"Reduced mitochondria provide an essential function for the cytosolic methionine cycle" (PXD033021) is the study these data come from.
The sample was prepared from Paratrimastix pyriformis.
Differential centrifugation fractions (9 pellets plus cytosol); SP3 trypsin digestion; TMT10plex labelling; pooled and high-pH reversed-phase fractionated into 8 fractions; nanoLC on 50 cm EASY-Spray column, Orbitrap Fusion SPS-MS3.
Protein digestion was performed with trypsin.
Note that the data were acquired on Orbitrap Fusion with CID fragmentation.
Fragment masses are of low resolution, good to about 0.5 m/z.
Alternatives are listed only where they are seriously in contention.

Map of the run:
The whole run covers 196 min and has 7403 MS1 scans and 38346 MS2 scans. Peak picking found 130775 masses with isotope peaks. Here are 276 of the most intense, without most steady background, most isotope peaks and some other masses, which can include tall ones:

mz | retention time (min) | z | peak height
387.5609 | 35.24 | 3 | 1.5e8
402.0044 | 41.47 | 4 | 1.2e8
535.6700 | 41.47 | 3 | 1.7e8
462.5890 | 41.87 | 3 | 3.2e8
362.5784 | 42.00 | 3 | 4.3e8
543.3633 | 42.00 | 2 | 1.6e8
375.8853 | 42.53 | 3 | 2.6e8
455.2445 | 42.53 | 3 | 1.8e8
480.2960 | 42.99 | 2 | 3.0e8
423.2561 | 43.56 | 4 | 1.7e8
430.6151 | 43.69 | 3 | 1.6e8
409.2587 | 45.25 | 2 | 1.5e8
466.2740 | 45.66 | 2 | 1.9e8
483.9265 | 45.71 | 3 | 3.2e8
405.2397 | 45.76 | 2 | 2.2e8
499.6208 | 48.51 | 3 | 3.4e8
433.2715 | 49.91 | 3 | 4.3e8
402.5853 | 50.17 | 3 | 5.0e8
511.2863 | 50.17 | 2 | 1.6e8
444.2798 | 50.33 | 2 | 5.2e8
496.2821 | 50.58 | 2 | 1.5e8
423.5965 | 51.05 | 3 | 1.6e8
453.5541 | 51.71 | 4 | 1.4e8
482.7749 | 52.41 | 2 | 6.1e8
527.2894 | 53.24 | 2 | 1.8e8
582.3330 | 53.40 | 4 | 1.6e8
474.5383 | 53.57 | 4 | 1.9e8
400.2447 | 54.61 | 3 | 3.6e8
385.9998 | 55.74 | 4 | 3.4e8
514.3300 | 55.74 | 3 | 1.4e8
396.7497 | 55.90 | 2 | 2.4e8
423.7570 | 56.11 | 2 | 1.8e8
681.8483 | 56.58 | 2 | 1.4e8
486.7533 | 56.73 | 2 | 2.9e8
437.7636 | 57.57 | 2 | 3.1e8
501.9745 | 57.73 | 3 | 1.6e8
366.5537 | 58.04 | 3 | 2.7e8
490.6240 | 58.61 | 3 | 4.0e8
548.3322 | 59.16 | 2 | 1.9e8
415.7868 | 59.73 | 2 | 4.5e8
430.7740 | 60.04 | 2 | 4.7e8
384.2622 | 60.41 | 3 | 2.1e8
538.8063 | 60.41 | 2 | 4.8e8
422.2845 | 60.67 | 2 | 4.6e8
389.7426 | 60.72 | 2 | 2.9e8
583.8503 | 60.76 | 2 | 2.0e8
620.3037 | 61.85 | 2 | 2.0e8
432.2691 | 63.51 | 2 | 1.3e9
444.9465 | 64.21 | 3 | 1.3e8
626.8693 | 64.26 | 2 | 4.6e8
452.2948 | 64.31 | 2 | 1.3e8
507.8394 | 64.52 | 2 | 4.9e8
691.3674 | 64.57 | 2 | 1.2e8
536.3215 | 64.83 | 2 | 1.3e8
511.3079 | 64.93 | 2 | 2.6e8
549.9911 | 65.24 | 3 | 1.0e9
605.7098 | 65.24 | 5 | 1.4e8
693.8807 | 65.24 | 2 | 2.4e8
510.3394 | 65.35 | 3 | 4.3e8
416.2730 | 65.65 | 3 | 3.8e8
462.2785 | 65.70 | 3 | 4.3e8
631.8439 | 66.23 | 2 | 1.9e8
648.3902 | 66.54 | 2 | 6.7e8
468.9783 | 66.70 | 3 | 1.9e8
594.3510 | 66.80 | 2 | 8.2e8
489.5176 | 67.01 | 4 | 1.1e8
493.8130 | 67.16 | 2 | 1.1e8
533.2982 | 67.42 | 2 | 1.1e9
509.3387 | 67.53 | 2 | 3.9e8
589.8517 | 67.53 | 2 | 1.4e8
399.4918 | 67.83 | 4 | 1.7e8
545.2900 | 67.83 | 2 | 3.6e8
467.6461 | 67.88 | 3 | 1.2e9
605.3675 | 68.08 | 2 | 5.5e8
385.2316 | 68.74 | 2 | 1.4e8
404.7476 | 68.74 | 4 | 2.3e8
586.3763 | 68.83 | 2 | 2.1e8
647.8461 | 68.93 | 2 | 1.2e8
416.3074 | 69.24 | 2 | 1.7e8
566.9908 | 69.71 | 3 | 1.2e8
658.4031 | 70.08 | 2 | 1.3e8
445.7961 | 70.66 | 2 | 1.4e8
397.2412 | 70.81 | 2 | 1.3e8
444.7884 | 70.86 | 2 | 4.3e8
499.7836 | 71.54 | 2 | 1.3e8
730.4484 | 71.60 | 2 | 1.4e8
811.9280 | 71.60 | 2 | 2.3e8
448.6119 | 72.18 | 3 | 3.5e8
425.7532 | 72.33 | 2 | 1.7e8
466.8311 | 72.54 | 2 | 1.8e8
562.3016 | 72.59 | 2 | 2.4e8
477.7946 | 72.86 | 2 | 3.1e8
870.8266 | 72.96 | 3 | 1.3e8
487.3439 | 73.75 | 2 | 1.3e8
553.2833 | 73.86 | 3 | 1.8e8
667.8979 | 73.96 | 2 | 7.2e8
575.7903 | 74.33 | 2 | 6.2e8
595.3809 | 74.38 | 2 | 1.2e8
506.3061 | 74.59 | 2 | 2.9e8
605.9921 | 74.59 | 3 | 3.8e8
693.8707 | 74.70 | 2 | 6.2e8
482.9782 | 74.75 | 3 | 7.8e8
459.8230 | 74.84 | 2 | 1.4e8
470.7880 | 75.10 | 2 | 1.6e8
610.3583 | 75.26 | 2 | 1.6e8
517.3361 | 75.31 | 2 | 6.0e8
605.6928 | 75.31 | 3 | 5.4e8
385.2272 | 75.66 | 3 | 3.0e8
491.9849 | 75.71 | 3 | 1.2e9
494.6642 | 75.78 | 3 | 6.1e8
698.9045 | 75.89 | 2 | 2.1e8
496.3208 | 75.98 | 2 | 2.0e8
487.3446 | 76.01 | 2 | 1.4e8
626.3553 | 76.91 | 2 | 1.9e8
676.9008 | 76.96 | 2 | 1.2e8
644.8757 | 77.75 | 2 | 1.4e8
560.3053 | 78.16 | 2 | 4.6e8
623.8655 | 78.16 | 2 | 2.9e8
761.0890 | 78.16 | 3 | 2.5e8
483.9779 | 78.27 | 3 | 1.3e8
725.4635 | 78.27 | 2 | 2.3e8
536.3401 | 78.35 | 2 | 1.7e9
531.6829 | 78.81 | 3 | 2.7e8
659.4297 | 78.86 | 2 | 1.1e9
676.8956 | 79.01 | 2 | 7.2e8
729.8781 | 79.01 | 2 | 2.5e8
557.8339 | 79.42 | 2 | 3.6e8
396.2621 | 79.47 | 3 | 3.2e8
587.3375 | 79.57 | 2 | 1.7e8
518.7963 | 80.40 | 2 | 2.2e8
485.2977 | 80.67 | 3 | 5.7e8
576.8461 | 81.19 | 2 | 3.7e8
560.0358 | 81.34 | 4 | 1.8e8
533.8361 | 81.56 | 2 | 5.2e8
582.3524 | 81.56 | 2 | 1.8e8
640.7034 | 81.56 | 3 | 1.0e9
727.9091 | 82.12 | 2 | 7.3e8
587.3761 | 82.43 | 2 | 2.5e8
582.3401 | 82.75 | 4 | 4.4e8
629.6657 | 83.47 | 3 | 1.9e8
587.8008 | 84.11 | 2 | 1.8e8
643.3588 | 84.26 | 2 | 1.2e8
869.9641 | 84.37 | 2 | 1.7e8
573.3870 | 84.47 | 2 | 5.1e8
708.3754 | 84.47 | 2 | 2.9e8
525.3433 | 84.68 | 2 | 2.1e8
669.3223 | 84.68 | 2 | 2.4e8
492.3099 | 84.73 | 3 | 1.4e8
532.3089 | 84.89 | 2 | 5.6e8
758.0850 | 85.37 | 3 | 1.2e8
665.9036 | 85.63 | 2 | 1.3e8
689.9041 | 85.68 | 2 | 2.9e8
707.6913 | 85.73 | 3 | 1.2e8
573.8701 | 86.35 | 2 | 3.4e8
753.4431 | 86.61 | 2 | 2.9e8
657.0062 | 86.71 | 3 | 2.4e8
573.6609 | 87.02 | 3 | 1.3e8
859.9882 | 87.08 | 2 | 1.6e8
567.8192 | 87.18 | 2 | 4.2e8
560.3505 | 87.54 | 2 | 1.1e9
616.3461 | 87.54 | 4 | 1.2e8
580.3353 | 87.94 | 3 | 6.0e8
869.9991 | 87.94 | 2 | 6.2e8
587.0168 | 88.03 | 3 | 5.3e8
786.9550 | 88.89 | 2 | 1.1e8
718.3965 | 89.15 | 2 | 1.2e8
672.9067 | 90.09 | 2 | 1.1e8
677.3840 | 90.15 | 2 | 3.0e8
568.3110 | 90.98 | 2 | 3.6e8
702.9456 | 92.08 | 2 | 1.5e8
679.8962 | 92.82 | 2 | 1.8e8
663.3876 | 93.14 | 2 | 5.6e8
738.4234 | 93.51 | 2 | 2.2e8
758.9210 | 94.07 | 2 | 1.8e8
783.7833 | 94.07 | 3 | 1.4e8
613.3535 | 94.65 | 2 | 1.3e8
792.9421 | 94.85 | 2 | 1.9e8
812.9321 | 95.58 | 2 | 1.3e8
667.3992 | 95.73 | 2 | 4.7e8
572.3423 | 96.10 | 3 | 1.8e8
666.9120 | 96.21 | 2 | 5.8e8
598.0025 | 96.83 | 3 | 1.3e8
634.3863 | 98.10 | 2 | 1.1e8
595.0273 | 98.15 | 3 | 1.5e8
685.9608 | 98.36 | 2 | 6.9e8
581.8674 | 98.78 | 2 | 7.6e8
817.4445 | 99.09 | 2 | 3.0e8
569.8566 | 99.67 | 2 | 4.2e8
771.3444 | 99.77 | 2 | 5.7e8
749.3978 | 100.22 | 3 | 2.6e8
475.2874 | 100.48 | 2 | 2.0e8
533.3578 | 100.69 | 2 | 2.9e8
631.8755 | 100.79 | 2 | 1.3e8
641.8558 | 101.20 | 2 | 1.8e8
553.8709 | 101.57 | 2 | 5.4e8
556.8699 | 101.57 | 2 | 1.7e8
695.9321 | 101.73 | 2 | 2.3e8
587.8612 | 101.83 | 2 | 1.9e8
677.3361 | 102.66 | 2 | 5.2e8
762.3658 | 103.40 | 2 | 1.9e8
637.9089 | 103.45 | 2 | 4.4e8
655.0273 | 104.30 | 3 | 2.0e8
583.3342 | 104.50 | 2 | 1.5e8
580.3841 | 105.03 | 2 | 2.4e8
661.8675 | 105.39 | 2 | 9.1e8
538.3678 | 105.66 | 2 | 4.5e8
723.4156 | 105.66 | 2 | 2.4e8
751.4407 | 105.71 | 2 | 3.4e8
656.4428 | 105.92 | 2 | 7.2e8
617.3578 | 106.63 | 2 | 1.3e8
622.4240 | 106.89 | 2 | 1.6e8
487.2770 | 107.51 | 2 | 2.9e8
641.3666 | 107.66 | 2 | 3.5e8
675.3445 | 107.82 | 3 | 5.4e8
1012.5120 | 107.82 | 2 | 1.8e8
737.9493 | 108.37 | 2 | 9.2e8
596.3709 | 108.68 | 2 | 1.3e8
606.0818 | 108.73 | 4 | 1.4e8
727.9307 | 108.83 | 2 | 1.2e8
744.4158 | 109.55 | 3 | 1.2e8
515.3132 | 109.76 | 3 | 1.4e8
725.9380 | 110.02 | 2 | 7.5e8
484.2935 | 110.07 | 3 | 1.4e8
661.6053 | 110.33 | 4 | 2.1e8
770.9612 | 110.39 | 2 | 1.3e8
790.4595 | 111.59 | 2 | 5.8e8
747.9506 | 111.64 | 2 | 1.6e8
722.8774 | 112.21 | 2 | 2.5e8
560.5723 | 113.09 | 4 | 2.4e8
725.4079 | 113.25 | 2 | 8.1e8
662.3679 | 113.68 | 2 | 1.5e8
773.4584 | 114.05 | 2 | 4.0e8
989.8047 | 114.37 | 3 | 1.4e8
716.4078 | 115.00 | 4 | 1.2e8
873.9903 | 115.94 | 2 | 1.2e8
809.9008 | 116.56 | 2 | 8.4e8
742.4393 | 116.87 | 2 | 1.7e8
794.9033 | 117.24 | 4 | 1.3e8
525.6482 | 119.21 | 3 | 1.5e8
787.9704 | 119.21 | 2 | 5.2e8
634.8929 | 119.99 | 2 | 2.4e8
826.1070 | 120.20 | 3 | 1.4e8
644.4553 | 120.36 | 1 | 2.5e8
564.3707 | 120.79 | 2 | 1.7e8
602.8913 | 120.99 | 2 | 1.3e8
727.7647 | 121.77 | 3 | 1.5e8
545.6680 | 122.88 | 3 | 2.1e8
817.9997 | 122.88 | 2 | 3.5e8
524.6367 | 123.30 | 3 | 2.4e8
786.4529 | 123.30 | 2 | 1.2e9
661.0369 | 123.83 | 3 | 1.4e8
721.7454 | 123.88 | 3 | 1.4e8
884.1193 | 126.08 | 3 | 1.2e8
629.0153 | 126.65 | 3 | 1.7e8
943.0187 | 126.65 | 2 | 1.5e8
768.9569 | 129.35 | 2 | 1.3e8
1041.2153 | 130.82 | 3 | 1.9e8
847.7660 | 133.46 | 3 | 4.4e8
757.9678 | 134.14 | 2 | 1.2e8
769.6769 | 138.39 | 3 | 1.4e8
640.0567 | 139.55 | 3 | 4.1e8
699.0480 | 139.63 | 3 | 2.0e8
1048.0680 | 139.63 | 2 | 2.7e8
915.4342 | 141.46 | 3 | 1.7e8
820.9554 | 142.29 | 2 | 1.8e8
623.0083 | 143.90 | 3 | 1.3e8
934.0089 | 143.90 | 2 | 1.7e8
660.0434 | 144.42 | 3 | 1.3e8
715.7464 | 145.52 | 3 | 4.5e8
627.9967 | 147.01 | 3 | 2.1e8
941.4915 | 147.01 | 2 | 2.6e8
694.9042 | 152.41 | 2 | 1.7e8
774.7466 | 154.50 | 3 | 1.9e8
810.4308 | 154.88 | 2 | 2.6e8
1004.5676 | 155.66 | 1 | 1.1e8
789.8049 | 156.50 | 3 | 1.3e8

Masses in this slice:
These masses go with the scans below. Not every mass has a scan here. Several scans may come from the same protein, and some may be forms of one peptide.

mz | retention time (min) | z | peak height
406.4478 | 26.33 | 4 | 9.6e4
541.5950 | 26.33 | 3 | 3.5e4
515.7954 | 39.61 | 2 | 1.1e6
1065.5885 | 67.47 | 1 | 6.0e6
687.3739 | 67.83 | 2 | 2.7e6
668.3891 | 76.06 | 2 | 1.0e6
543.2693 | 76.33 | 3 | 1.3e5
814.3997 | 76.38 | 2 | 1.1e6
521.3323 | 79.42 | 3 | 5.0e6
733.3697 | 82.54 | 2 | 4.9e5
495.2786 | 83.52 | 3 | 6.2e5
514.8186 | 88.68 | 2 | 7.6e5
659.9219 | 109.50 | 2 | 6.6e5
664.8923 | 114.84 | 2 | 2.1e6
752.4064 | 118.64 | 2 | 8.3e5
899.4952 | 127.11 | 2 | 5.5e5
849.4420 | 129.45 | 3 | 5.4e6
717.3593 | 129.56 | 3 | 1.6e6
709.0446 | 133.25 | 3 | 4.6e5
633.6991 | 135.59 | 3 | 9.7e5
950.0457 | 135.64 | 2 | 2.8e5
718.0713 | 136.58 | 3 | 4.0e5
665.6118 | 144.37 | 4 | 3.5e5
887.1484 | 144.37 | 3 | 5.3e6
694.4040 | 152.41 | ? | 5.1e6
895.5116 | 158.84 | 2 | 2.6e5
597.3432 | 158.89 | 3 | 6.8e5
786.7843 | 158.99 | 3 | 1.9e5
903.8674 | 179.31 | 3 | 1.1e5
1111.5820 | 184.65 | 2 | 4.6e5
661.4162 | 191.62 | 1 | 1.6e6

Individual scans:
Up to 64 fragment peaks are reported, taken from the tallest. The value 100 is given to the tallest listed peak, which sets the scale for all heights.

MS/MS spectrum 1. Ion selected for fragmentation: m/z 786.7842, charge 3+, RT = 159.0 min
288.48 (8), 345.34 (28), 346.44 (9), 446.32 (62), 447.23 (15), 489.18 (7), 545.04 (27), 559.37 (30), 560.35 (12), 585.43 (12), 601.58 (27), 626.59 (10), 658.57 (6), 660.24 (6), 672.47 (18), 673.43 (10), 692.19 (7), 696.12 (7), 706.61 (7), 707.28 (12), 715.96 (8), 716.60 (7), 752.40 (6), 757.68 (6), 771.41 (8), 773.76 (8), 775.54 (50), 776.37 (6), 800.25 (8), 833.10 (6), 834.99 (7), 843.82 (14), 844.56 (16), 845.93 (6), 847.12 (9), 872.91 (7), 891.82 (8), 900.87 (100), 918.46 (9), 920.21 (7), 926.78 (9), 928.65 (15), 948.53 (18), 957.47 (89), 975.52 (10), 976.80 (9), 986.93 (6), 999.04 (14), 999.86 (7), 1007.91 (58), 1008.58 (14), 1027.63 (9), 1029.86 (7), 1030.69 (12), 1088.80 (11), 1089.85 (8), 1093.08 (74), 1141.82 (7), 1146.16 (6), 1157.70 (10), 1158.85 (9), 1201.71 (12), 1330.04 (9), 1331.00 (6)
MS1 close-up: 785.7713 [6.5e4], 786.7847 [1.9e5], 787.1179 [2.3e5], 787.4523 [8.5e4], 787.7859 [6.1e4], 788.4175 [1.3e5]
Explained peaks: [(345.34, "y3"), (446.32, "y4"), (447.23, "y4 iso1"), (545.04, "b8^2"), (559.37, "y5"), (560.35, "y5 iso1"), (585.43, "b4"), (601.58, "b9^2"), (672.47, "y6"), (673.43, "y6 iso1"), (715.96, "b11^2"), (775.54, "b5"), (776.37, "b5 iso1"), (834.99, "b13-18^2"), (900.87, "b14^2"), (928.65, "y8"), (957.47, "b15^2 or b7-18"), (975.52, "b7"), (1007.91, "b16^2"), (1093.08, "b18^2"), (1157.70, "y10"), (1158.85, "y10 iso1"), (1201.71, "b9")]
Match: (+229.16)-GLGQW(+3.99)AEILQTQQLITGLR (0.85)

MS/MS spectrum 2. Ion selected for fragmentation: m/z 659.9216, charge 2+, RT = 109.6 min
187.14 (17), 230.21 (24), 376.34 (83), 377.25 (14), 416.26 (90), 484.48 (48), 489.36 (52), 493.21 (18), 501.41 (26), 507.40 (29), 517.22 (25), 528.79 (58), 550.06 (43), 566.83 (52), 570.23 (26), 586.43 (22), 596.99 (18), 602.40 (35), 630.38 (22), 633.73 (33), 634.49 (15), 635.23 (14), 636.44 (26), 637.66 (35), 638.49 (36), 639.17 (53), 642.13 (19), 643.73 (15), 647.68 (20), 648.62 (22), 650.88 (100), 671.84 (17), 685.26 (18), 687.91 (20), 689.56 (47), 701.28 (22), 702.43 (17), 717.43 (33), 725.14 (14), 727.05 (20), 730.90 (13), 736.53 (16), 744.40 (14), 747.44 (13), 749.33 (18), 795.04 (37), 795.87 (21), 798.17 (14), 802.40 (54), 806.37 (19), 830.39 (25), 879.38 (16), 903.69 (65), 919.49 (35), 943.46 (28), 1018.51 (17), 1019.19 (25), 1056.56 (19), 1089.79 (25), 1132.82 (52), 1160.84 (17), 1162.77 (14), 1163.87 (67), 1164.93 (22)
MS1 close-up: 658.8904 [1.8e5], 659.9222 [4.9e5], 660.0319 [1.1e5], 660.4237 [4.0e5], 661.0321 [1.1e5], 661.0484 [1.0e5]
Explained peaks: [(376.34, "y1"), (377.25, "y1 iso1"), (416.26, "b2"), (489.36, "y2 or a3"), (517.22, "b3"), (602.40, "y3"), (630.38, "b4"), (650.88, "precursor-18^2"), (689.56, "y4"), (717.43, "b5"), (802.40, "y5"), (830.39, "b6"), (903.69, "y6"), (943.46, "b7"), (1018.51, "y7")]
Match: (+229.16)-ADTLSLLK(+229.16) (0.99)

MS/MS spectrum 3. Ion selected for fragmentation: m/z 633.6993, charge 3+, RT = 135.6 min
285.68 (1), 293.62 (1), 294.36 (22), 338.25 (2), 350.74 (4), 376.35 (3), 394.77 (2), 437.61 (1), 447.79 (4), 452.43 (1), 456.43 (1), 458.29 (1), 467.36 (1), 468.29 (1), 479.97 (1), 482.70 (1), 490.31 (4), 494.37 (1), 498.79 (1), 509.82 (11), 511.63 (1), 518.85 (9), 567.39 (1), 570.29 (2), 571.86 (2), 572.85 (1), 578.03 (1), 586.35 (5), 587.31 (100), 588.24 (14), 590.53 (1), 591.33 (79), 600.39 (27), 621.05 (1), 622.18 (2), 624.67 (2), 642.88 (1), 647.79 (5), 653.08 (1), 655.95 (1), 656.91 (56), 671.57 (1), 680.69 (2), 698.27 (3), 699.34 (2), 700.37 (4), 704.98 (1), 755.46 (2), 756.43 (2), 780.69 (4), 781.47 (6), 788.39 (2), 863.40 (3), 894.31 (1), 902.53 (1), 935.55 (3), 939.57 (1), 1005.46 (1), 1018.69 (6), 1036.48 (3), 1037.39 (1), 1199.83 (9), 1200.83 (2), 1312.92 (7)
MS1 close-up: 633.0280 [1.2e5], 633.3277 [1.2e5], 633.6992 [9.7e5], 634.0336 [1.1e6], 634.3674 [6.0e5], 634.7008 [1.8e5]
Explained peaks: [(294.36, "y3^2"), (350.74, "y4^2"), (376.35, "y1"), (490.31, "y2"), (509.82, "b7-18^2"), (518.85, "b7^2"), (587.31, "y3"), (588.24, "y3 iso1"), (591.33, "b8-18^2"), (600.39, "b8^2"), (647.79, "b9-18^2"), (656.91, "b9^2"), (700.37, "y4"), (863.40, "y5"), (935.55, "b6"), (1018.69, "b7-18"), (1036.48, "b7"), (1037.39, "b7 iso1"), (1199.83, "b8"), (1200.83, "b8 iso1"), (1312.92, "b9")]
Match: (+229.16)-LLTC(+57.02)AFTYIPNK(+229.16) (0.99)

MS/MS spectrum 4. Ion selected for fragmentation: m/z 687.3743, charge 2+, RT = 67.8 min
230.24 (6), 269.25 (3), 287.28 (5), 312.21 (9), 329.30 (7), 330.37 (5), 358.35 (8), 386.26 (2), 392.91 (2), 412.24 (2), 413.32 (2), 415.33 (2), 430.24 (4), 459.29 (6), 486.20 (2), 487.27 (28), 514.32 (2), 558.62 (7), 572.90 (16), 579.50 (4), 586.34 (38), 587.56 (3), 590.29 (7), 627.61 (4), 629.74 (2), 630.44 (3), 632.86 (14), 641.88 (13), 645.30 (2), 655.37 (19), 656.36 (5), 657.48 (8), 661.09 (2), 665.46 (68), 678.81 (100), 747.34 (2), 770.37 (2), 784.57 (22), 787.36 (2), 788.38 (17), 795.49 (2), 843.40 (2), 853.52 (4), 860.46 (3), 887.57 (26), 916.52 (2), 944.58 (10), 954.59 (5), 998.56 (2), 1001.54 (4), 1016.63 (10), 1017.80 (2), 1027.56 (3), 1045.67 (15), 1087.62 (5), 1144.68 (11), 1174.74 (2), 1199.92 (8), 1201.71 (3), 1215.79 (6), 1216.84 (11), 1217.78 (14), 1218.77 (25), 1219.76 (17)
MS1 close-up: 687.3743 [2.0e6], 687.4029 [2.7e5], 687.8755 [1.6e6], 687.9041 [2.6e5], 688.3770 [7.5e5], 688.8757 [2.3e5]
Explained peaks: [(287.28, "b1"), (312.21, "y3-17"), (329.30, "y3"), (358.35, "b2"), (413.32, "y4-17"), (430.24, "y4"), (459.29, "a3"), (487.27, "b3"), (586.34, "b4"), (590.29, "y5"), (657.48, "a5"), (678.81, "precursor-18^2"), (784.57, "b6"), (788.38, "y7"), (887.57, "y8"), (944.58, "b7"), (998.56, "y9-18"), (1016.63, "y9"), (1017.80, "y9 iso1"), (1027.56, "b8-18"), (1045.67, "b8"), (1087.62, "y10")]
Match: (+229.16)-GAEVVVC(+57.02)TPGR (0.99)

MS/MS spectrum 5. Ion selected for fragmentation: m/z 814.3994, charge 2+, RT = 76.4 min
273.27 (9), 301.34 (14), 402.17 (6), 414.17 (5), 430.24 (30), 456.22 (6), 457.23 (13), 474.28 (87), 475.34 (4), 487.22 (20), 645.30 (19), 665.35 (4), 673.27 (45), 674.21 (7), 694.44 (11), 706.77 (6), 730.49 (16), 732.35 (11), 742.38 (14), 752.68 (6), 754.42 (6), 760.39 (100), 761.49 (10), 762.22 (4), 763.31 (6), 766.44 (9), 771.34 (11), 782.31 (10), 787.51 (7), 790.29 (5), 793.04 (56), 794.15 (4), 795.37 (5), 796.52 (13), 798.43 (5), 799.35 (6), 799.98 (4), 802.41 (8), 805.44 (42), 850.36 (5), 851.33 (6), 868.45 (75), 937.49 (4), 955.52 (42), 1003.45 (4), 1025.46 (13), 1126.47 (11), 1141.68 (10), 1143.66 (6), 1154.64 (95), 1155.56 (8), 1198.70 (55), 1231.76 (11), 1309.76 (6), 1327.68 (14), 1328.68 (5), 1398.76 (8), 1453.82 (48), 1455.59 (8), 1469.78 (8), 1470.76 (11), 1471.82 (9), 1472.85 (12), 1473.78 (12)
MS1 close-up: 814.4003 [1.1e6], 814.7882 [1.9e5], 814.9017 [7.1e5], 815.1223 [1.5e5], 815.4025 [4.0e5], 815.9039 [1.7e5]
Explained peaks: [(273.27, "a1"), (301.34, "b1"), (402.17, "a2"), (430.24, "b2"), (456.22, "y4-18"), (457.23, "y4-17"), (474.28, "y4"), (475.34, "y4 iso1"), (487.22, "b3"), (645.30, "a4"), (673.27, "b4"), (732.35, "a5"), (742.38, "b5-18"), (754.42, "y7-17"), (760.39, "b5"), (761.49, "b5 iso1"), (771.34, "y7"), (805.44, "precursor-18^2"), (850.36, "y8-18"), (851.33, "y8-17"), (868.45, "y8"), (937.49, "y9-18"), (955.52, "y9"), (1025.46, "b8"), (1141.68, "y10"), (1154.64, "b9"), (1155.56, "b9 iso1"), (1198.70, "y11"), (1309.76, "y12-18"), (1327.68, "y12"), (1328.68, "y12 iso1"), (1453.82, "b12")]
Match: (+229.16)-AEGWSPPAEPSDR (0.99)

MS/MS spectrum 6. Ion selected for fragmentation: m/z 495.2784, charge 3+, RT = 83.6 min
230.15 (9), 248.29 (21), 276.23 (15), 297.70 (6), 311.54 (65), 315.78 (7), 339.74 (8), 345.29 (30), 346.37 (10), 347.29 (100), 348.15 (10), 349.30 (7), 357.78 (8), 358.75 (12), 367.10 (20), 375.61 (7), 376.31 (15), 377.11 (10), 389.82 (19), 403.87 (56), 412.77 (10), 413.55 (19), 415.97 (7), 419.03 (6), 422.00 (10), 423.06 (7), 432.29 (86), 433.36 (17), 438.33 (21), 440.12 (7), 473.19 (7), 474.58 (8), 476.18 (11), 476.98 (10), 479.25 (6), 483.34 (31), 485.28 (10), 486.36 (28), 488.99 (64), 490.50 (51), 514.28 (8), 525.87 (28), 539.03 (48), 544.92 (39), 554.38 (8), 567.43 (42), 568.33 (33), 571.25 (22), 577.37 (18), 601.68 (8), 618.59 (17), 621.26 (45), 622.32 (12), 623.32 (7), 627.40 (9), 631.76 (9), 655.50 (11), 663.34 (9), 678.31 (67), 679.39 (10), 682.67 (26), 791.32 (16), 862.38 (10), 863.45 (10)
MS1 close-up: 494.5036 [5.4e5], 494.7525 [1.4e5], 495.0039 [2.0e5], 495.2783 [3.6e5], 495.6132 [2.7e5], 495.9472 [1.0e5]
Explained peaks: [(276.23, "b3^2"), (311.54, "b4^2 or y5^2"), (339.74, "y6^2"), (347.29, "b5^2"), (403.87, "b6^2"), (438.33, "b2"), (554.38, "b9^2"), (621.26, "y5"), (655.50, "b11^2"), (678.31, "y6"), (679.39, "y6 iso1"), (791.32, "y7"), (862.38, "y8"), (863.45, "b7")]
Match: (+229.16)-AHLAALGPFSDR (0.99)

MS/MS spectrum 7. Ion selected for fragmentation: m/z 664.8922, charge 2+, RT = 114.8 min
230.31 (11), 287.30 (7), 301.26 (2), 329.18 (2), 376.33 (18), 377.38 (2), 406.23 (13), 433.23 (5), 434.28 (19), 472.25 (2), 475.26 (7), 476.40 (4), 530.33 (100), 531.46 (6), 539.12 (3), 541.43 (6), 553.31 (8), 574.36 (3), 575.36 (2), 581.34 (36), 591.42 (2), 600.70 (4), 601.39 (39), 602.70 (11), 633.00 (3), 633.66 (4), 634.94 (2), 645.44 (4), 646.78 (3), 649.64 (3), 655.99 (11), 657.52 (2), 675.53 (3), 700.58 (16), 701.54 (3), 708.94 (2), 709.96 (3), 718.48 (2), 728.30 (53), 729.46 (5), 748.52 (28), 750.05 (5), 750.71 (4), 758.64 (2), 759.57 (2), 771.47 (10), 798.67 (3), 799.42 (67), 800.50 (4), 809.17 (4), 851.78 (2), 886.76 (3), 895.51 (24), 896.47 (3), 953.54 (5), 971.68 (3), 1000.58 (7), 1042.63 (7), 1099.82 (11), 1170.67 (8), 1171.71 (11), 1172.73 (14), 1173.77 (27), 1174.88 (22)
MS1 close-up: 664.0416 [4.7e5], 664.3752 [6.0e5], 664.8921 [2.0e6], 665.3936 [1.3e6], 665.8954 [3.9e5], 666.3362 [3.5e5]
Explained peaks: [(287.30, "b1"), (376.33, "y1"), (377.38, "y1 iso1"), (406.23, "a2"), (433.23, "y2"), (434.28, "b2"), (530.33, "y3"), (531.46, "y3 iso1"), (553.31, "a3"), (581.34, "b3"), (601.39, "y4"), (655.99, "precursor-18^2"), (728.30, "b4"), (729.46, "b4 iso1"), (748.52, "y5"), (771.47, "a5"), (799.42, "b5"), (800.50, "b5 iso1"), (895.51, "y6"), (896.47, "b6"), (953.54, "b7"), (1042.63, "y7")]
Match: (+229.16)-GFFFAPGK(+229.16) (0.99)

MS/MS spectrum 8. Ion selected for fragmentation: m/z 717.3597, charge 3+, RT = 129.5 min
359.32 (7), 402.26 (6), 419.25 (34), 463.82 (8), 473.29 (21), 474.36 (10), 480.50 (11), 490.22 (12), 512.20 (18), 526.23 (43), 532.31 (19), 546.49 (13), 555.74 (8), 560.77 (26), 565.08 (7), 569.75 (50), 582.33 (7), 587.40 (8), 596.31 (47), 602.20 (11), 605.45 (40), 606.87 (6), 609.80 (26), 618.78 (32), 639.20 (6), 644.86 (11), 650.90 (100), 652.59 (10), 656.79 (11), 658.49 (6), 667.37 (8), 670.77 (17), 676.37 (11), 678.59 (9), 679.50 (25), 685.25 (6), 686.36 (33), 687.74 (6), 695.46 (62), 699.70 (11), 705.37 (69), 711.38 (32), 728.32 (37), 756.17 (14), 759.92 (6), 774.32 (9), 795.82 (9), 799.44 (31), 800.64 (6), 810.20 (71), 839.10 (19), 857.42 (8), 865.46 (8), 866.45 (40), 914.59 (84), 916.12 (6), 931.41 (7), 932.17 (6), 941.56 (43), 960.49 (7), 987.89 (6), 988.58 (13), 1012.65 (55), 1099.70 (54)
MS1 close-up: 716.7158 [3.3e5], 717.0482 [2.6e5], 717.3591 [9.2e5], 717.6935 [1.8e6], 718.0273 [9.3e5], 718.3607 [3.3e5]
Explained peaks: [(359.32, "b1"), (402.26, "y3-17"), (419.25, "y3"), (490.22, "b2"), (526.23, "b7^2"), (532.31, "y4"), (560.77, "b8-18^2"), (569.75, "b8^2"), (587.40, "b3"), (605.45, "b9^2"), (609.80, "y10-18^2"), (618.78, "y10^2"), (658.49, "a4"), (667.37, "y11-18^2"), (670.77, "b10^2"), (676.37, "y11^2"), (686.36, "b4"), (695.46, "y5"), (711.38, "precursor-18^3"), (728.32, "b11^2"), (799.44, "b5"), (810.20, "b12^2"), (857.42, "b13-18^2"), (866.45, "b13^2"), (914.59, "b6"), (941.56, "y7"), (988.58, "b15^2"), (1012.65, "y8"), (1099.70, "y9")]
Match: (+229.16)-EMPVIDHSAMDYLPFR (0.99)

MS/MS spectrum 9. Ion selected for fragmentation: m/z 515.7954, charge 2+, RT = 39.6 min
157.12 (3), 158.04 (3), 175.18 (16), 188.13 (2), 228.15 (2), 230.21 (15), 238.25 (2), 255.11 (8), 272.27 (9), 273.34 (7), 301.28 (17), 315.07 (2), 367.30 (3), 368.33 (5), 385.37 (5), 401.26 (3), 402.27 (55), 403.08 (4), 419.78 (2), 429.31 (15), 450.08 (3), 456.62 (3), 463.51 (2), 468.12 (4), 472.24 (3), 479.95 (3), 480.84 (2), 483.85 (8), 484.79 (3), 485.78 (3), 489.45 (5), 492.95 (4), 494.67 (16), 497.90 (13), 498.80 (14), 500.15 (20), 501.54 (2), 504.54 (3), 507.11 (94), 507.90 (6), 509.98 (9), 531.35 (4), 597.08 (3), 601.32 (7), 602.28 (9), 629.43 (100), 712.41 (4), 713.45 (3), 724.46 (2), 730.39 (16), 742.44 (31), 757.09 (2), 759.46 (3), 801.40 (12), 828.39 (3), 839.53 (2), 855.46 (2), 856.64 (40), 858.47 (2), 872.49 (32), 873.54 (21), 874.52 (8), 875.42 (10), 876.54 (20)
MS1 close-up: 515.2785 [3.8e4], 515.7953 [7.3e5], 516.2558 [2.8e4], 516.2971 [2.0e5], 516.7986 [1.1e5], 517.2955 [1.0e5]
Explained peaks: [(157.12, "y1-18"), (158.04, "y1-17"), (175.18, "y1"), (301.28, "b1"), (401.26, "a2"), (402.27, "y3"), (403.08, "y3 iso1"), (429.31, "b2"), (472.24, "a3"), (507.11, "precursor-18^2"), (531.35, "y4"), (602.28, "y5"), (629.43, "b4"), (712.41, "y6-18"), (724.46, "b5-18"), (730.39, "y6"), (742.44, "b5"), (839.53, "b6-17"), (856.64, "b6")]
Match: (+229.16)-AQAELNR (0.95)

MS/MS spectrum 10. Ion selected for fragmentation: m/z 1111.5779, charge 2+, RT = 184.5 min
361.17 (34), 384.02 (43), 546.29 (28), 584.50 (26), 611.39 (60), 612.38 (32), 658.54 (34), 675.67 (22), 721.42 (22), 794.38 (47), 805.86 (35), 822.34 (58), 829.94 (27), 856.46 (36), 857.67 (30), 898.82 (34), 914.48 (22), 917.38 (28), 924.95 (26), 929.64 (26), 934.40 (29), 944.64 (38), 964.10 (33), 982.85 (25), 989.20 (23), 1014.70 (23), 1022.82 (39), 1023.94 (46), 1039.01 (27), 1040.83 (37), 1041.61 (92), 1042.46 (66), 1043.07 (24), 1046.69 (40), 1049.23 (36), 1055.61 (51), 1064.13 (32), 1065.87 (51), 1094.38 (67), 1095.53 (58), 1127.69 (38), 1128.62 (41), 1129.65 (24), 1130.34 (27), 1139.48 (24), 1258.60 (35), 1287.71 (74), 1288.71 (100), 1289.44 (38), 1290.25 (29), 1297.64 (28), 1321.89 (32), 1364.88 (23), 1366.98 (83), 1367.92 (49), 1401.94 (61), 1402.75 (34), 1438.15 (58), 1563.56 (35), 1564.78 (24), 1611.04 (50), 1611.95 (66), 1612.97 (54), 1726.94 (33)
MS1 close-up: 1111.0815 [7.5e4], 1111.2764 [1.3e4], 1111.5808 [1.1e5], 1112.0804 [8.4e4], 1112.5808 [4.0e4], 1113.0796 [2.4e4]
Explained peaks: none made
Match: no peptide assigned

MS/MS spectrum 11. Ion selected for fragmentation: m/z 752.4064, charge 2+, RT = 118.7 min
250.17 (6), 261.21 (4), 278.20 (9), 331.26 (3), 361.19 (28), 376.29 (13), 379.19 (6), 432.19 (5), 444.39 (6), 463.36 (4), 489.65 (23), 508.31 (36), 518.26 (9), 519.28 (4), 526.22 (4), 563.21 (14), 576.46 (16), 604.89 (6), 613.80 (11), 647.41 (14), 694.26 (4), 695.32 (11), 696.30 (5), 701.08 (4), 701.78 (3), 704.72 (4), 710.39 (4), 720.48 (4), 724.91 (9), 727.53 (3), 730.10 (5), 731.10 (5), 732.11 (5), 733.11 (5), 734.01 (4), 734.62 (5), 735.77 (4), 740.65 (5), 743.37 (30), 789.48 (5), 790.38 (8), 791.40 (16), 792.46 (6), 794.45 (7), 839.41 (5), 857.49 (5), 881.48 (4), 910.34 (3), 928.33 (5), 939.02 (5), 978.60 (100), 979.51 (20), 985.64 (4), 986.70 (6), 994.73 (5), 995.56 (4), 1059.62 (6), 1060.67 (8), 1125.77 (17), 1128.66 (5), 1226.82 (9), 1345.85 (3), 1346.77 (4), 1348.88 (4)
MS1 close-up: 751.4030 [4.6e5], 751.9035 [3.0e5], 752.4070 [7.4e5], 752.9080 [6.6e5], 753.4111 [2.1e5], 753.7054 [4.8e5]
Explained peaks: [(250.17, "a2"), (261.21, "b2-17"), (278.20, "b2"), (361.19, "b3-18"), (376.29, "y1"), (379.19, "b3"), (489.65, "y2 or y7^2"), (508.31, "b4-18"), (526.22, "b4"), (563.21, "y8^2"), (576.46, "y3"), (613.80, "y9^2"), (647.41, "y4"), (695.32, "y10^2"), (710.39, "b6"), (743.37, "precursor-18^2"), (794.45, "y5"), (839.41, "b7-18"), (857.49, "b7"), (881.48, "y6"), (910.34, "b8-18"), (928.33, "b8"), (978.60, "y7"), (979.51, "y7 iso1"), (1125.77, "y8"), (1128.66, "b10"), (1226.82, "y9")]
Match: NYTFPSFASLK(+229.16) (0.99)

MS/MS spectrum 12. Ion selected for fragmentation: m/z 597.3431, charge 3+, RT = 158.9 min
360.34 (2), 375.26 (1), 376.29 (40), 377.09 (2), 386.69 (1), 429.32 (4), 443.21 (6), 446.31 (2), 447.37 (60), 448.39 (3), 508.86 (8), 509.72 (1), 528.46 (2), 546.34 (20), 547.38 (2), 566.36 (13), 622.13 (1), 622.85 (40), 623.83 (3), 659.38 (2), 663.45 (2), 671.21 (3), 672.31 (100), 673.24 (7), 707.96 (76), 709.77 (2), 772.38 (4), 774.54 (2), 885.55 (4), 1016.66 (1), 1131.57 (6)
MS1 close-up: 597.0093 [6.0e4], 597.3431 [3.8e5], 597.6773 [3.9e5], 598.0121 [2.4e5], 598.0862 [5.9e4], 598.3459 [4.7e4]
Explained peaks: [(376.29, "y1"), (429.32, "y2-18"), (443.21, "b7^2"), (447.37, "y2"), (448.39, "y2 iso1"), (508.86, "b8^2"), (528.46, "y3-18"), (546.34, "y3"), (547.38, "y3 iso1"), (566.36, "b9^2"), (622.85, "b10^2"), (659.38, "y4"), (663.45, "b11-18^2"), (672.31, "b11^2"), (707.96, "b12^2"), (772.38, "b6"), (774.54, "y5"), (885.55, "b7"), (1131.57, "b9")]
Match: (+229.16)-N(+0.98)GIEGALMDLVAK(+229.16) (0.90)

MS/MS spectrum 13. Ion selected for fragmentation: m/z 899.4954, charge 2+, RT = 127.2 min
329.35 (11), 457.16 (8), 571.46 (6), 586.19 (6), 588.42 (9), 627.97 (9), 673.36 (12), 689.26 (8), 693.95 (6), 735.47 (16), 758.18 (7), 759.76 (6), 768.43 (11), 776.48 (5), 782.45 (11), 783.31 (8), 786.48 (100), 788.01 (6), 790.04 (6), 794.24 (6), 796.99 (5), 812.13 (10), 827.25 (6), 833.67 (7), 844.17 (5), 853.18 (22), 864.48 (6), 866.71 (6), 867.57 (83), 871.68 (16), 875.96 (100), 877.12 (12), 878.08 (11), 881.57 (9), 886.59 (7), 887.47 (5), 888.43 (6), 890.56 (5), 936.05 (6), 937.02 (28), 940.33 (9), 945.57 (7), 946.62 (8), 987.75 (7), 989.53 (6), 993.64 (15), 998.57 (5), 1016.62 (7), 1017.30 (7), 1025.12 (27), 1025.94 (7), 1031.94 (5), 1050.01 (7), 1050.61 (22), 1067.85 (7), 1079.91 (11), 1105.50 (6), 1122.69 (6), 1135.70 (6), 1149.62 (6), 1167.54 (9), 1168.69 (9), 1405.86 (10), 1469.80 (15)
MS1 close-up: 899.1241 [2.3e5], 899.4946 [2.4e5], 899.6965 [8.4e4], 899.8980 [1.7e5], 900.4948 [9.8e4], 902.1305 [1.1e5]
Explained peaks: none made
Match: not identified

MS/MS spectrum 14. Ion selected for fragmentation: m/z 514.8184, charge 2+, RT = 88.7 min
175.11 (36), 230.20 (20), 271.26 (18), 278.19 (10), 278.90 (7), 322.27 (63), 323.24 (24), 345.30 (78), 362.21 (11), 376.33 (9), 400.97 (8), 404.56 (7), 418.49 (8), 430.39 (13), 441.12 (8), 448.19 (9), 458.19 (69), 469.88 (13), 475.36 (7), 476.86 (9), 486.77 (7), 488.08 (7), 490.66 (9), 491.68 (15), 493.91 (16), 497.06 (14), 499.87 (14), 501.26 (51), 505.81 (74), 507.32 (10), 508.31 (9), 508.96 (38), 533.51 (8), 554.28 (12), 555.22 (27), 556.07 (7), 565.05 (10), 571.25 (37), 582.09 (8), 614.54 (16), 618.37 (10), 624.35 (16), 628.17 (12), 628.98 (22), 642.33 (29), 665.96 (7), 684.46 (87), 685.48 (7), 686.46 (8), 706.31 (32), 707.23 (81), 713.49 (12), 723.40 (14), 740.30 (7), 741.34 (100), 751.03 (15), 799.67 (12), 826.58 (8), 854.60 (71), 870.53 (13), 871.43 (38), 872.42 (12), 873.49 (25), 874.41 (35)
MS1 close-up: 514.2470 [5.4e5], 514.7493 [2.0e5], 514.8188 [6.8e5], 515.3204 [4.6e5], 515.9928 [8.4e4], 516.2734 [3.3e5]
Explained peaks: [(175.11, "y1"), (345.30, "b1"), (430.39, "a2"), (458.19, "b2"), (505.81, "precursor-18^2"), (554.28, "y5-17"), (555.22, "b3"), (556.07, "b3 iso1"), (571.25, "y5"), (624.35, "b4-18"), (642.33, "b4"), (684.46, "y6"), (685.48, "y6 iso1"), (723.40, "b5-18"), (741.34, "b5"), (826.58, "a6"), (854.60, "b6")]
Match: (+229.16)-DLPSVLR (0.90)

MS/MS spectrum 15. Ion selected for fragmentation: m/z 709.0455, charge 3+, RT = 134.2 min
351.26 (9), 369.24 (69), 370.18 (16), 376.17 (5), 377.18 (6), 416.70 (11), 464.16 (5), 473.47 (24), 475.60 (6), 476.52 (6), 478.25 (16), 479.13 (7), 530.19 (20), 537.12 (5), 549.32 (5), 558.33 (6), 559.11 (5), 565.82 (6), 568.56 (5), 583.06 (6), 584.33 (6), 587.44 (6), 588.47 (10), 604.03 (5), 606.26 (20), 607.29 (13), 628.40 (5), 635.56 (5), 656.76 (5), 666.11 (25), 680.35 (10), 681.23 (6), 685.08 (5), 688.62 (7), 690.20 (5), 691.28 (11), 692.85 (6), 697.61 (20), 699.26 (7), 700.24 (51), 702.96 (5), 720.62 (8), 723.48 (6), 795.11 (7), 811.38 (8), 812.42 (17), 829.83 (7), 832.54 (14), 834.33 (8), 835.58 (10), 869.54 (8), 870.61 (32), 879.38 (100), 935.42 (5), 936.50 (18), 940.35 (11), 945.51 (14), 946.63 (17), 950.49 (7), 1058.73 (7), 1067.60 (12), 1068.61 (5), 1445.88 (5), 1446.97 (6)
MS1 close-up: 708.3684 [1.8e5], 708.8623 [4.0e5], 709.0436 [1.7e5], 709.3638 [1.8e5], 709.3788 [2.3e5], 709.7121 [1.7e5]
Explained peaks: [(351.26, "y3-18"), (369.24, "y3"), (370.18, "y3 iso1"), (416.70, "b6^2"), (473.47, "b7^2"), (558.33, "b9^2"), (606.26, "b10-18^2"), (666.11, "b11^2"), (680.35, "y6"), (723.48, "b12^2"), (832.54, "b6"), (879.38, "b15^2"), (945.51, "b7"), (1058.73, "b8"), (1067.60, "y10"), (1068.61, "y10 iso1"), (1445.88, "b12")]
Match: (+229.16)-SMEIAAILGNTDPDVPPR (0.90)

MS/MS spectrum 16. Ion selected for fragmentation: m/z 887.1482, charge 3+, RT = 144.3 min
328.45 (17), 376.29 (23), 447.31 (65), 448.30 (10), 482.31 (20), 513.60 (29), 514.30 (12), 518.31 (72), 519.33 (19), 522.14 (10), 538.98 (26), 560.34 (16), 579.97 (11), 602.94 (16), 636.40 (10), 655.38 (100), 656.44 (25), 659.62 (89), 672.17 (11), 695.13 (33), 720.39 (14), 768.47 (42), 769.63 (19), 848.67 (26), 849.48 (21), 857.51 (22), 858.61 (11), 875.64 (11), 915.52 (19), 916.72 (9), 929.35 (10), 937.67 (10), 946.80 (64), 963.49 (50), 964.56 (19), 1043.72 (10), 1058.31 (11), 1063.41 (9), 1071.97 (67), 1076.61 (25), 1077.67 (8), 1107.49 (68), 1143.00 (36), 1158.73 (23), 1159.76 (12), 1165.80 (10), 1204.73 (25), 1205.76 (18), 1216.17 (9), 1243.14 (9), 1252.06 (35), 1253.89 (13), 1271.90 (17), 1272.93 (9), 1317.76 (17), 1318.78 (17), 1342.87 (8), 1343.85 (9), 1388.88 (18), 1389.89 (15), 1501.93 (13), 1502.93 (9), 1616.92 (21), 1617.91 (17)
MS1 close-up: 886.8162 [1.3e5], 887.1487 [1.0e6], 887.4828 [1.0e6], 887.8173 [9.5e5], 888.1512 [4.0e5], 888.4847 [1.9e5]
Explained peaks: [(328.45, "y4^2"), (376.29, "y1"), (447.31, "y2"), (448.30, "y2 iso1"), (518.31, "y3"), (519.33, "y3 iso1"), (560.34, "b3"), (579.97, "y8^2"), (636.40, "y9^2"), (655.38, "y4"), (656.44, "y4 iso1"), (659.62, "b9^2"), (672.17, "y10^2"), (695.13, "b10^2"), (720.39, "b4"), (768.47, "y5"), (769.63, "y5 iso1"), (915.52, "y6"), (916.72, "y6 iso1"), (937.67, "b14-18^2"), (946.80, "b14^2"), (963.49, "b6"), (964.56, "b6 iso1"), (1043.72, "y7"), (1071.97, "b16^2"), (1076.61, "b7"), (1077.67, "b7 iso1"), (1107.49, "b17^2"), (1143.00, "b18^2"), (1158.73, "y8"), (1159.76, "y8 iso1"), (1204.73, "b8"), (1205.76, "b8 iso1"), (1271.90, "y9"), (1272.93, "y9 iso1"), (1317.76, "b9"), (1318.78, "b9 iso1"), (1342.87, "y10"), (1343.85, "y10 iso1"), (1388.88, "b10"), (1389.89, "b10 iso1"), (1501.93, "b11"), (1502.93, "b11 iso1"), (1616.92, "b12"), (1617.91, "b12 iso1")]
Match: (+229.16)-TTQC(+57.02)QDLQLALDQFLHAAK(+229.16) (0.99)

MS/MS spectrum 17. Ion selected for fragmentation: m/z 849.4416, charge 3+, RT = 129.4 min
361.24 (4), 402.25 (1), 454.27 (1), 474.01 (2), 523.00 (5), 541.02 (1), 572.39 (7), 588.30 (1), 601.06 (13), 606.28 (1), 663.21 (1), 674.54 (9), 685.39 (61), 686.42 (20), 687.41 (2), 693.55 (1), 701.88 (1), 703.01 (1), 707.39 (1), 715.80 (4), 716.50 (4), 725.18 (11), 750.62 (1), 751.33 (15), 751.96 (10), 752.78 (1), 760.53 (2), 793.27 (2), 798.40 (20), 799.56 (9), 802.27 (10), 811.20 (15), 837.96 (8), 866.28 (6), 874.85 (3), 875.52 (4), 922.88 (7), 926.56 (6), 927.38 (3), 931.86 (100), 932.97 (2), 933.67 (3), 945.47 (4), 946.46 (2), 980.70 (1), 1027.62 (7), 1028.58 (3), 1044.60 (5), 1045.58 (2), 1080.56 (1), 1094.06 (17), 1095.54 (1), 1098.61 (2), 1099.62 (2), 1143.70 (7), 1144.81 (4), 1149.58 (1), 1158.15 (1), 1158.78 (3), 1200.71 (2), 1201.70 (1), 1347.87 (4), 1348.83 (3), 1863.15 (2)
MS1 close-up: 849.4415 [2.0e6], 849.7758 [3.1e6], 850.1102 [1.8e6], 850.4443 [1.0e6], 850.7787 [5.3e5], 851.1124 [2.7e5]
Explained peaks: none made
Match: not identified

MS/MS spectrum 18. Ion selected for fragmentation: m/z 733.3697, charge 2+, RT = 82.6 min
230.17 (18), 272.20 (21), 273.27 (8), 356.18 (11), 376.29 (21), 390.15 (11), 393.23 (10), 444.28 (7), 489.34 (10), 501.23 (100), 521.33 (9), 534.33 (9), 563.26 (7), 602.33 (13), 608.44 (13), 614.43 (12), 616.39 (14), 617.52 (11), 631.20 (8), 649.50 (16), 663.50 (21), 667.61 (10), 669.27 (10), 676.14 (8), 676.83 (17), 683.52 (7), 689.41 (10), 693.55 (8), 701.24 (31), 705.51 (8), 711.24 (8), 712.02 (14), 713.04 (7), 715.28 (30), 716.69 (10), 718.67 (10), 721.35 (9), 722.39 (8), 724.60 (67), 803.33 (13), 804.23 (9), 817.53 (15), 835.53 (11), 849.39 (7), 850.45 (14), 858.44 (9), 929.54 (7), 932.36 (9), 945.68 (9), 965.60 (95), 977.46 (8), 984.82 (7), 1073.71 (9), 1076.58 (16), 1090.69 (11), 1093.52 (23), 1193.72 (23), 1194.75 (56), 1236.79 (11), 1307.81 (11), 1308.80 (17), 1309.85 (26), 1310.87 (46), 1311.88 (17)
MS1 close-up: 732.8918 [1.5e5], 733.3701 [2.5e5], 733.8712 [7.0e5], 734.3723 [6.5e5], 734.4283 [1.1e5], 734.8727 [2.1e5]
Explained peaks: none made
Match: not identified

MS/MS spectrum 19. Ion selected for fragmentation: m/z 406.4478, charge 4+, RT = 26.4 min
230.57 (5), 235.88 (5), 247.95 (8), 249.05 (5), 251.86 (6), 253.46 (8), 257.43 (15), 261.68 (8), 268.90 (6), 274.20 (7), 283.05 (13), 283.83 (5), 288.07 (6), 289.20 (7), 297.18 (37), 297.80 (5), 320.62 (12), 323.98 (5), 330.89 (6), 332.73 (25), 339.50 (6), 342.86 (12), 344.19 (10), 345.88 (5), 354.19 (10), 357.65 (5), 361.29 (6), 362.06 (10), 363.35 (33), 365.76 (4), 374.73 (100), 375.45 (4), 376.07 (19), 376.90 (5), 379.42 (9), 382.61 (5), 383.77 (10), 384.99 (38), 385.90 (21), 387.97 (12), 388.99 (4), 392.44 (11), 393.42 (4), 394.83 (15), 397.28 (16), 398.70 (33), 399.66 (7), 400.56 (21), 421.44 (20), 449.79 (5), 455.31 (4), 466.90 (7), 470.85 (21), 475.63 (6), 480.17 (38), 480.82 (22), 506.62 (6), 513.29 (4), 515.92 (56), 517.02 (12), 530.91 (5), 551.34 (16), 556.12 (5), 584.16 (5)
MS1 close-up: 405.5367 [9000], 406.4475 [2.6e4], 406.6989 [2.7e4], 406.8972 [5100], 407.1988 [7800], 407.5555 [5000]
Explained peaks: [(261.68, "b4^2"), (297.18, "b5^2"), (332.73, "b6^2 or b9^3"), (344.19, "b3-18 or y7^3"), (362.06, "b3"), (363.35, "y4^2"), (398.70, "y5^2"), (480.17, "y6^2"), (513.29, "y2"), (515.92, "y7^2"), (551.34, "y8^2")]
Match: SHHC(+57.02)AAYAPDHK(+229.16) (0.99)

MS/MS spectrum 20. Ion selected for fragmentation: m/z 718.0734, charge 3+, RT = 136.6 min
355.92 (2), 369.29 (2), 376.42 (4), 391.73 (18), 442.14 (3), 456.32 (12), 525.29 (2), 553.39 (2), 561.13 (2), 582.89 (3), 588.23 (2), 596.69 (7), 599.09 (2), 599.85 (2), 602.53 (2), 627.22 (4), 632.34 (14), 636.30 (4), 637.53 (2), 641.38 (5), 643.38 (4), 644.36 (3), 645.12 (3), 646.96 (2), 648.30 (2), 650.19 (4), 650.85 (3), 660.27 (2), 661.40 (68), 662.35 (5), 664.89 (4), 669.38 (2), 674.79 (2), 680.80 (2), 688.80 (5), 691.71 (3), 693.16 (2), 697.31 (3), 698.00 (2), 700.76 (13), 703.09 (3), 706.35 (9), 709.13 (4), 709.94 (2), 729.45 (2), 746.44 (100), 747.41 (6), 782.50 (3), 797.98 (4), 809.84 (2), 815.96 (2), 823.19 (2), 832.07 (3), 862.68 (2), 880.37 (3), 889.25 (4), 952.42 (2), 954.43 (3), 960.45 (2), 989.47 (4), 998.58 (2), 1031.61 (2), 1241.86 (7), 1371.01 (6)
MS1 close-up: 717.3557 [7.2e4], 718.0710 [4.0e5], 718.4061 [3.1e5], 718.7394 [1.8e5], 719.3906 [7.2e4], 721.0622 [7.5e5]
Explained peaks: [(391.73, "b5^2"), (456.32, "b6^2"), (632.34, "b10^2"), (643.38, "y5-18"), (661.40, "y5"), (662.35, "y5 iso1"), (746.44, "b12^2"), (782.50, "b5"), (1031.61, "y9"), (1241.86, "y11"), (1371.01, "y12")]
Match: (+229.16)-ALRPDEPLAALDPFIER (0.99)

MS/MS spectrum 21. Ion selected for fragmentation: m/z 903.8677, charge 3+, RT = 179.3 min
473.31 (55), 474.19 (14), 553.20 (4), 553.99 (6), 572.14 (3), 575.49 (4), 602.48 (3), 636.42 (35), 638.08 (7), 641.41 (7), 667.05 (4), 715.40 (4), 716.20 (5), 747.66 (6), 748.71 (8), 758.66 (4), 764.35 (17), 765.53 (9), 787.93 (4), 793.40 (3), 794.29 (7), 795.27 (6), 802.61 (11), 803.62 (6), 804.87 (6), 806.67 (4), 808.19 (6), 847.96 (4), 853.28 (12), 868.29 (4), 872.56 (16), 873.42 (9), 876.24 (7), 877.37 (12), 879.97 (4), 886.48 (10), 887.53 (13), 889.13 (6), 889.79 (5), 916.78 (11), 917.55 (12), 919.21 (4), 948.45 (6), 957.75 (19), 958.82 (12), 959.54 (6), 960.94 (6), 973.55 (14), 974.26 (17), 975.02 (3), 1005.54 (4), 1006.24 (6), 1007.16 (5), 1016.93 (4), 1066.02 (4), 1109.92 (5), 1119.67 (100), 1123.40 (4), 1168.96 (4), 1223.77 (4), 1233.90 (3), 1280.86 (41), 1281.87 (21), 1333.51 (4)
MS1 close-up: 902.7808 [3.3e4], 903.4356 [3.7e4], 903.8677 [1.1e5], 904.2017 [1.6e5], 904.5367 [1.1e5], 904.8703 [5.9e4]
Explained peaks: [(473.31, "y2"), (474.19, "y2 iso1"), (636.42, "y3"), (667.05, "y10^2"), (715.40, "y11^2"), (764.35, "y4"), (765.53, "y4 iso1"), (802.61, "b13^2"), (853.28, "b14^2"), (872.56, "b15-18^2"), (877.37, "y14^2 or y5"), (948.45, "y6"), (957.75, "b7"), (958.82, "b7 iso1"), (973.55, "b17^2"), (1005.54, "y7"), (1280.86, "b10"), (1281.87, "b10 iso1")]
Match: (+229.16)-VAAEIEDPLLPLLTGAIQYPK(+229.16) (0.99)

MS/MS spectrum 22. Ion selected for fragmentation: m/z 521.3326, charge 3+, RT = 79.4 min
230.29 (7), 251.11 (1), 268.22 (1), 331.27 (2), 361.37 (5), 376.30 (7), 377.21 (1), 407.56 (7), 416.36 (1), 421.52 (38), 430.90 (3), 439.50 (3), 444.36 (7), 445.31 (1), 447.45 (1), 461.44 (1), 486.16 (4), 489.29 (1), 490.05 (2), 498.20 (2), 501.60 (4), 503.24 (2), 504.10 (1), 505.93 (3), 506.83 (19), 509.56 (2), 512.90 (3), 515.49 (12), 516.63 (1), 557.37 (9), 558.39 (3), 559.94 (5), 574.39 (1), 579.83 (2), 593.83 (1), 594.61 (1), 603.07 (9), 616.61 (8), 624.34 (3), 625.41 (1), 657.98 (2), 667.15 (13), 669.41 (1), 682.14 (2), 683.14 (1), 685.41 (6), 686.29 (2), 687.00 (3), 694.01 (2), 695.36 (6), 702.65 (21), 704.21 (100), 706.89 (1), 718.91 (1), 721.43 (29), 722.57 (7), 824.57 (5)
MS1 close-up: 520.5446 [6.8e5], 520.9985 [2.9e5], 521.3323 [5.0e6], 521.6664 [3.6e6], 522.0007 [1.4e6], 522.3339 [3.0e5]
Explained peaks: [(331.27, "b1"), (361.37, "y4^2"), (376.30, "y1"), (377.21, "y1 iso1"), (421.52, "b5^2"), (439.50, "y5^2"), (444.36, "b2"), (445.31, "b2 iso1"), (515.49, "precursor-18^3"), (557.37, "b3"), (558.39, "b3 iso1"), (559.94, "y7^2"), (616.61, "y8^2"), (624.34, "y3"), (625.41, "y3 iso1"), (685.41, "b4"), (686.29, "b4 iso1"), (721.43, "y4"), (722.57, "y4 iso1")]
Match: (+229.16)-TILQRPTFK(+229.16) (0.99)

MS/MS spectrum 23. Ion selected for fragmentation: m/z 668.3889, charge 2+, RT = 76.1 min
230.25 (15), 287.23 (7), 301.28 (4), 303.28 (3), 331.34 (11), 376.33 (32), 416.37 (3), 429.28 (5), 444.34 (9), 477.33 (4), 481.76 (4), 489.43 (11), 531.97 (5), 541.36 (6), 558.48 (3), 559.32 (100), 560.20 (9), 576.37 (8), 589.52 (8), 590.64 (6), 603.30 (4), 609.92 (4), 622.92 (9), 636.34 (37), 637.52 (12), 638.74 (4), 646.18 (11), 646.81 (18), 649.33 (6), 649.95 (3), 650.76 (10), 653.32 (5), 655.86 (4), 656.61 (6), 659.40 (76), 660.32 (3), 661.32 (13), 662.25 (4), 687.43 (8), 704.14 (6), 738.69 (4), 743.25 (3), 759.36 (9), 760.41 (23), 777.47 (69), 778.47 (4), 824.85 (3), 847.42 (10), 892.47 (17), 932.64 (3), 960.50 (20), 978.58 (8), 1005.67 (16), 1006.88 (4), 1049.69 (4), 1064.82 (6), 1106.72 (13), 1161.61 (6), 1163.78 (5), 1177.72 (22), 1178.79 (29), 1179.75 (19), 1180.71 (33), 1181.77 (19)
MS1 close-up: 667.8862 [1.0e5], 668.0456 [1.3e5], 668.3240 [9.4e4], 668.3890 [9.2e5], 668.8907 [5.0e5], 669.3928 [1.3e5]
Explained peaks: [(303.28, "a1"), (331.34, "b1"), (376.33, "y1"), (416.37, "a2"), (444.34, "b2"), (489.43, "y2"), (541.36, "b3-18"), (559.32, "b3"), (560.20, "b3 iso1"), (649.33, "y3"), (659.40, "precursor-18^2"), (687.43, "b4"), (760.41, "y4-17"), (777.47, "y4"), (778.47, "y4 iso1"), (847.42, "b5"), (892.47, "y5"), (960.50, "b6"), (1005.67, "y6")]
Match: (+229.16)-TLDQC(+57.02)LK(+229.16) (0.99)

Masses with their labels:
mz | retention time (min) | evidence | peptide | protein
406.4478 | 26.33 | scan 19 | SHHC(+57.02)AAYAPDHK(+229.16) | Uncharacterized protein (A0ABQ8UHE5)
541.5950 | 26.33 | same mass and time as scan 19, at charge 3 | SHHC(+57.02)AAYAPDHK(+229.16) | Uncharacterized protein (A0ABQ8UHE5)
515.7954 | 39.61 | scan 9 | (+229.16)-AQAELNR | Uncharacterized protein (A0ABQ8UHE5)
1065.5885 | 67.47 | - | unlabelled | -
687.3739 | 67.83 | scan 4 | (+229.16)-GAEVVVC(+57.02)TPGR | RNA helicase (A0ABQ8UYT1)
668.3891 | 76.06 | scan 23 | (+229.16)-TLDQC(+57.02)LK(+229.16) | Uncharacterized protein (A0ABQ8UHE5)
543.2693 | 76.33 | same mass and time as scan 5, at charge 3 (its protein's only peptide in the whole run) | (+229.16)-AEGWSPPAEPSDR | Peptidyl-prolyl cis-trans isomerase CYP57 (A0ABQ8UCT5) (rests on one peptide)
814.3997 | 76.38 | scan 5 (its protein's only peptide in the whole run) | (+229.16)-AEGWSPPAEPSDR | Peptidyl-prolyl cis-trans isomerase CYP57 (A0ABQ8UCT5) (rests on one peptide)
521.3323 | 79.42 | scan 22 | (+229.16)-TILQRPTFK(+229.16) | X-ray repair cross-complementing protein 5 (A0ABQ8UHH6)
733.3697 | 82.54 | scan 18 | unlabelled | -
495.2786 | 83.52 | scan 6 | (+229.16)-AHLAALGPFSDR | Enolase superfamily member (A0ABQ8UQX0)
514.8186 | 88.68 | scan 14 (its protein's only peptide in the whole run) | (+229.16)-DLPSVLR | dual-specificity kinase (A0ABQ8UVN9) (rests on one peptide)
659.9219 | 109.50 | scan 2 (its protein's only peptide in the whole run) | (+229.16)-ADTLSLLK(+229.16) | FYVE-type domain-containing protein (A0ABQ8UWE9) (rests on one peptide)
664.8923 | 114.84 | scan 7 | (+229.16)-GFFFAPGK(+229.16) | RNA helicase (A0ABQ8UYT1)
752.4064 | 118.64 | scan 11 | NYTFPSFASLK(+229.16) | X-ray repair cross-complementing protein 5 (A0ABQ8UHH6)
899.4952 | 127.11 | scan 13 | unlabelled | -
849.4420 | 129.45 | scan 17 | unlabelled | -
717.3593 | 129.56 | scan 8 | (+229.16)-EMPVIDHSAMDYLPFR | RNA helicase (A0ABQ8UYT1)
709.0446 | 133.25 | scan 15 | (+229.16)-SMEIAAILGNTDPDVPPR | Uncharacterized protein (A0ABQ8UHE5)
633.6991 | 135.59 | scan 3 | (+229.16)-LLTC(+57.02)AFTYIPNK(+229.16) | Uncharacterized protein (A0ABQ8UHE5)
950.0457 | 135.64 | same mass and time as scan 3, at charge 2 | (+229.16)-LLTC(+57.02)AFTYIPNK(+229.16) | Uncharacterized protein (A0ABQ8UHE5)
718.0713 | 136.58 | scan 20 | (+229.16)-ALRPDEPLAALDPFIER | X-ray repair cross-complementing protein 5 (A0ABQ8UHH6)
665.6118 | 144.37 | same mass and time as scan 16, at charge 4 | (+229.16)-TTQC(+57.02)QDLQLALDQFLHAAK(+229.16) | Uncharacterized protein (A0ABQ8UHE5)
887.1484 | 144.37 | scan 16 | (+229.16)-TTQC(+57.02)QDLQLALDQFLHAAK(+229.16) | Uncharacterized protein (A0ABQ8UHE5)
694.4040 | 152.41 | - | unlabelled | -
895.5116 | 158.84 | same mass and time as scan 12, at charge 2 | (+229.16)-N(+0.98)GIEGALMDLVAK(+229.16) | Enolase superfamily member (A0ABQ8UQX0)
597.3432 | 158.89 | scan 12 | (+229.16)-N(+0.98)GIEGALMDLVAK(+229.16) | Enolase superfamily member (A0ABQ8UQX0)
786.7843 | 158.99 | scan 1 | (+229.16)-GLGQW(+3.99)AEILQTQQLITGLR | Uncharacterized protein (A0ABQ8UHE5)
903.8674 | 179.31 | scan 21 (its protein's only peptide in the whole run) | (+229.16)-VAAEIEDPLLPLLTGAIQYPK(+229.16) | Serine/threonine-protein kinase EDR1 (A0ABQ8UJ55) (rests on one peptide)
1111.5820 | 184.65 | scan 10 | unlabelled | -
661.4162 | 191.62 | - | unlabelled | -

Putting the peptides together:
- Scans 1, 3, 9, 15, 16, 19 and 23: 7 peptides of Uncharacterized protein (PAPYR_7772, A0ABQ8UHE5). These scans cover residues 95-101, 335-352, 370-381, 638-649, 1227-1245, 1384-1390 and 1420-1438 of its 1526 residues.
- Scans 4, 7 and 8: 3 peptides of RNA helicase (PAPYR_739, A0ABQ8UYT1). These scans cover residues 248-263, 427-437 and 1060-1067 of its 1116 residues.
- Scans 6 and 12: 2 peptides of Enolase superfamily member (PAPYR_2674, A0ABQ8UQX0). These scans cover residues 130-142 and 238-249 of its 2296 residues.
- Scans 11, 20 and 22: 3 peptides of X-ray repair cross-complementing protein 5 (PAPYR_6894, A0ABQ8UHH6). These scans cover residues 253-261, 572-582 and 639-655 of its 1000 residues.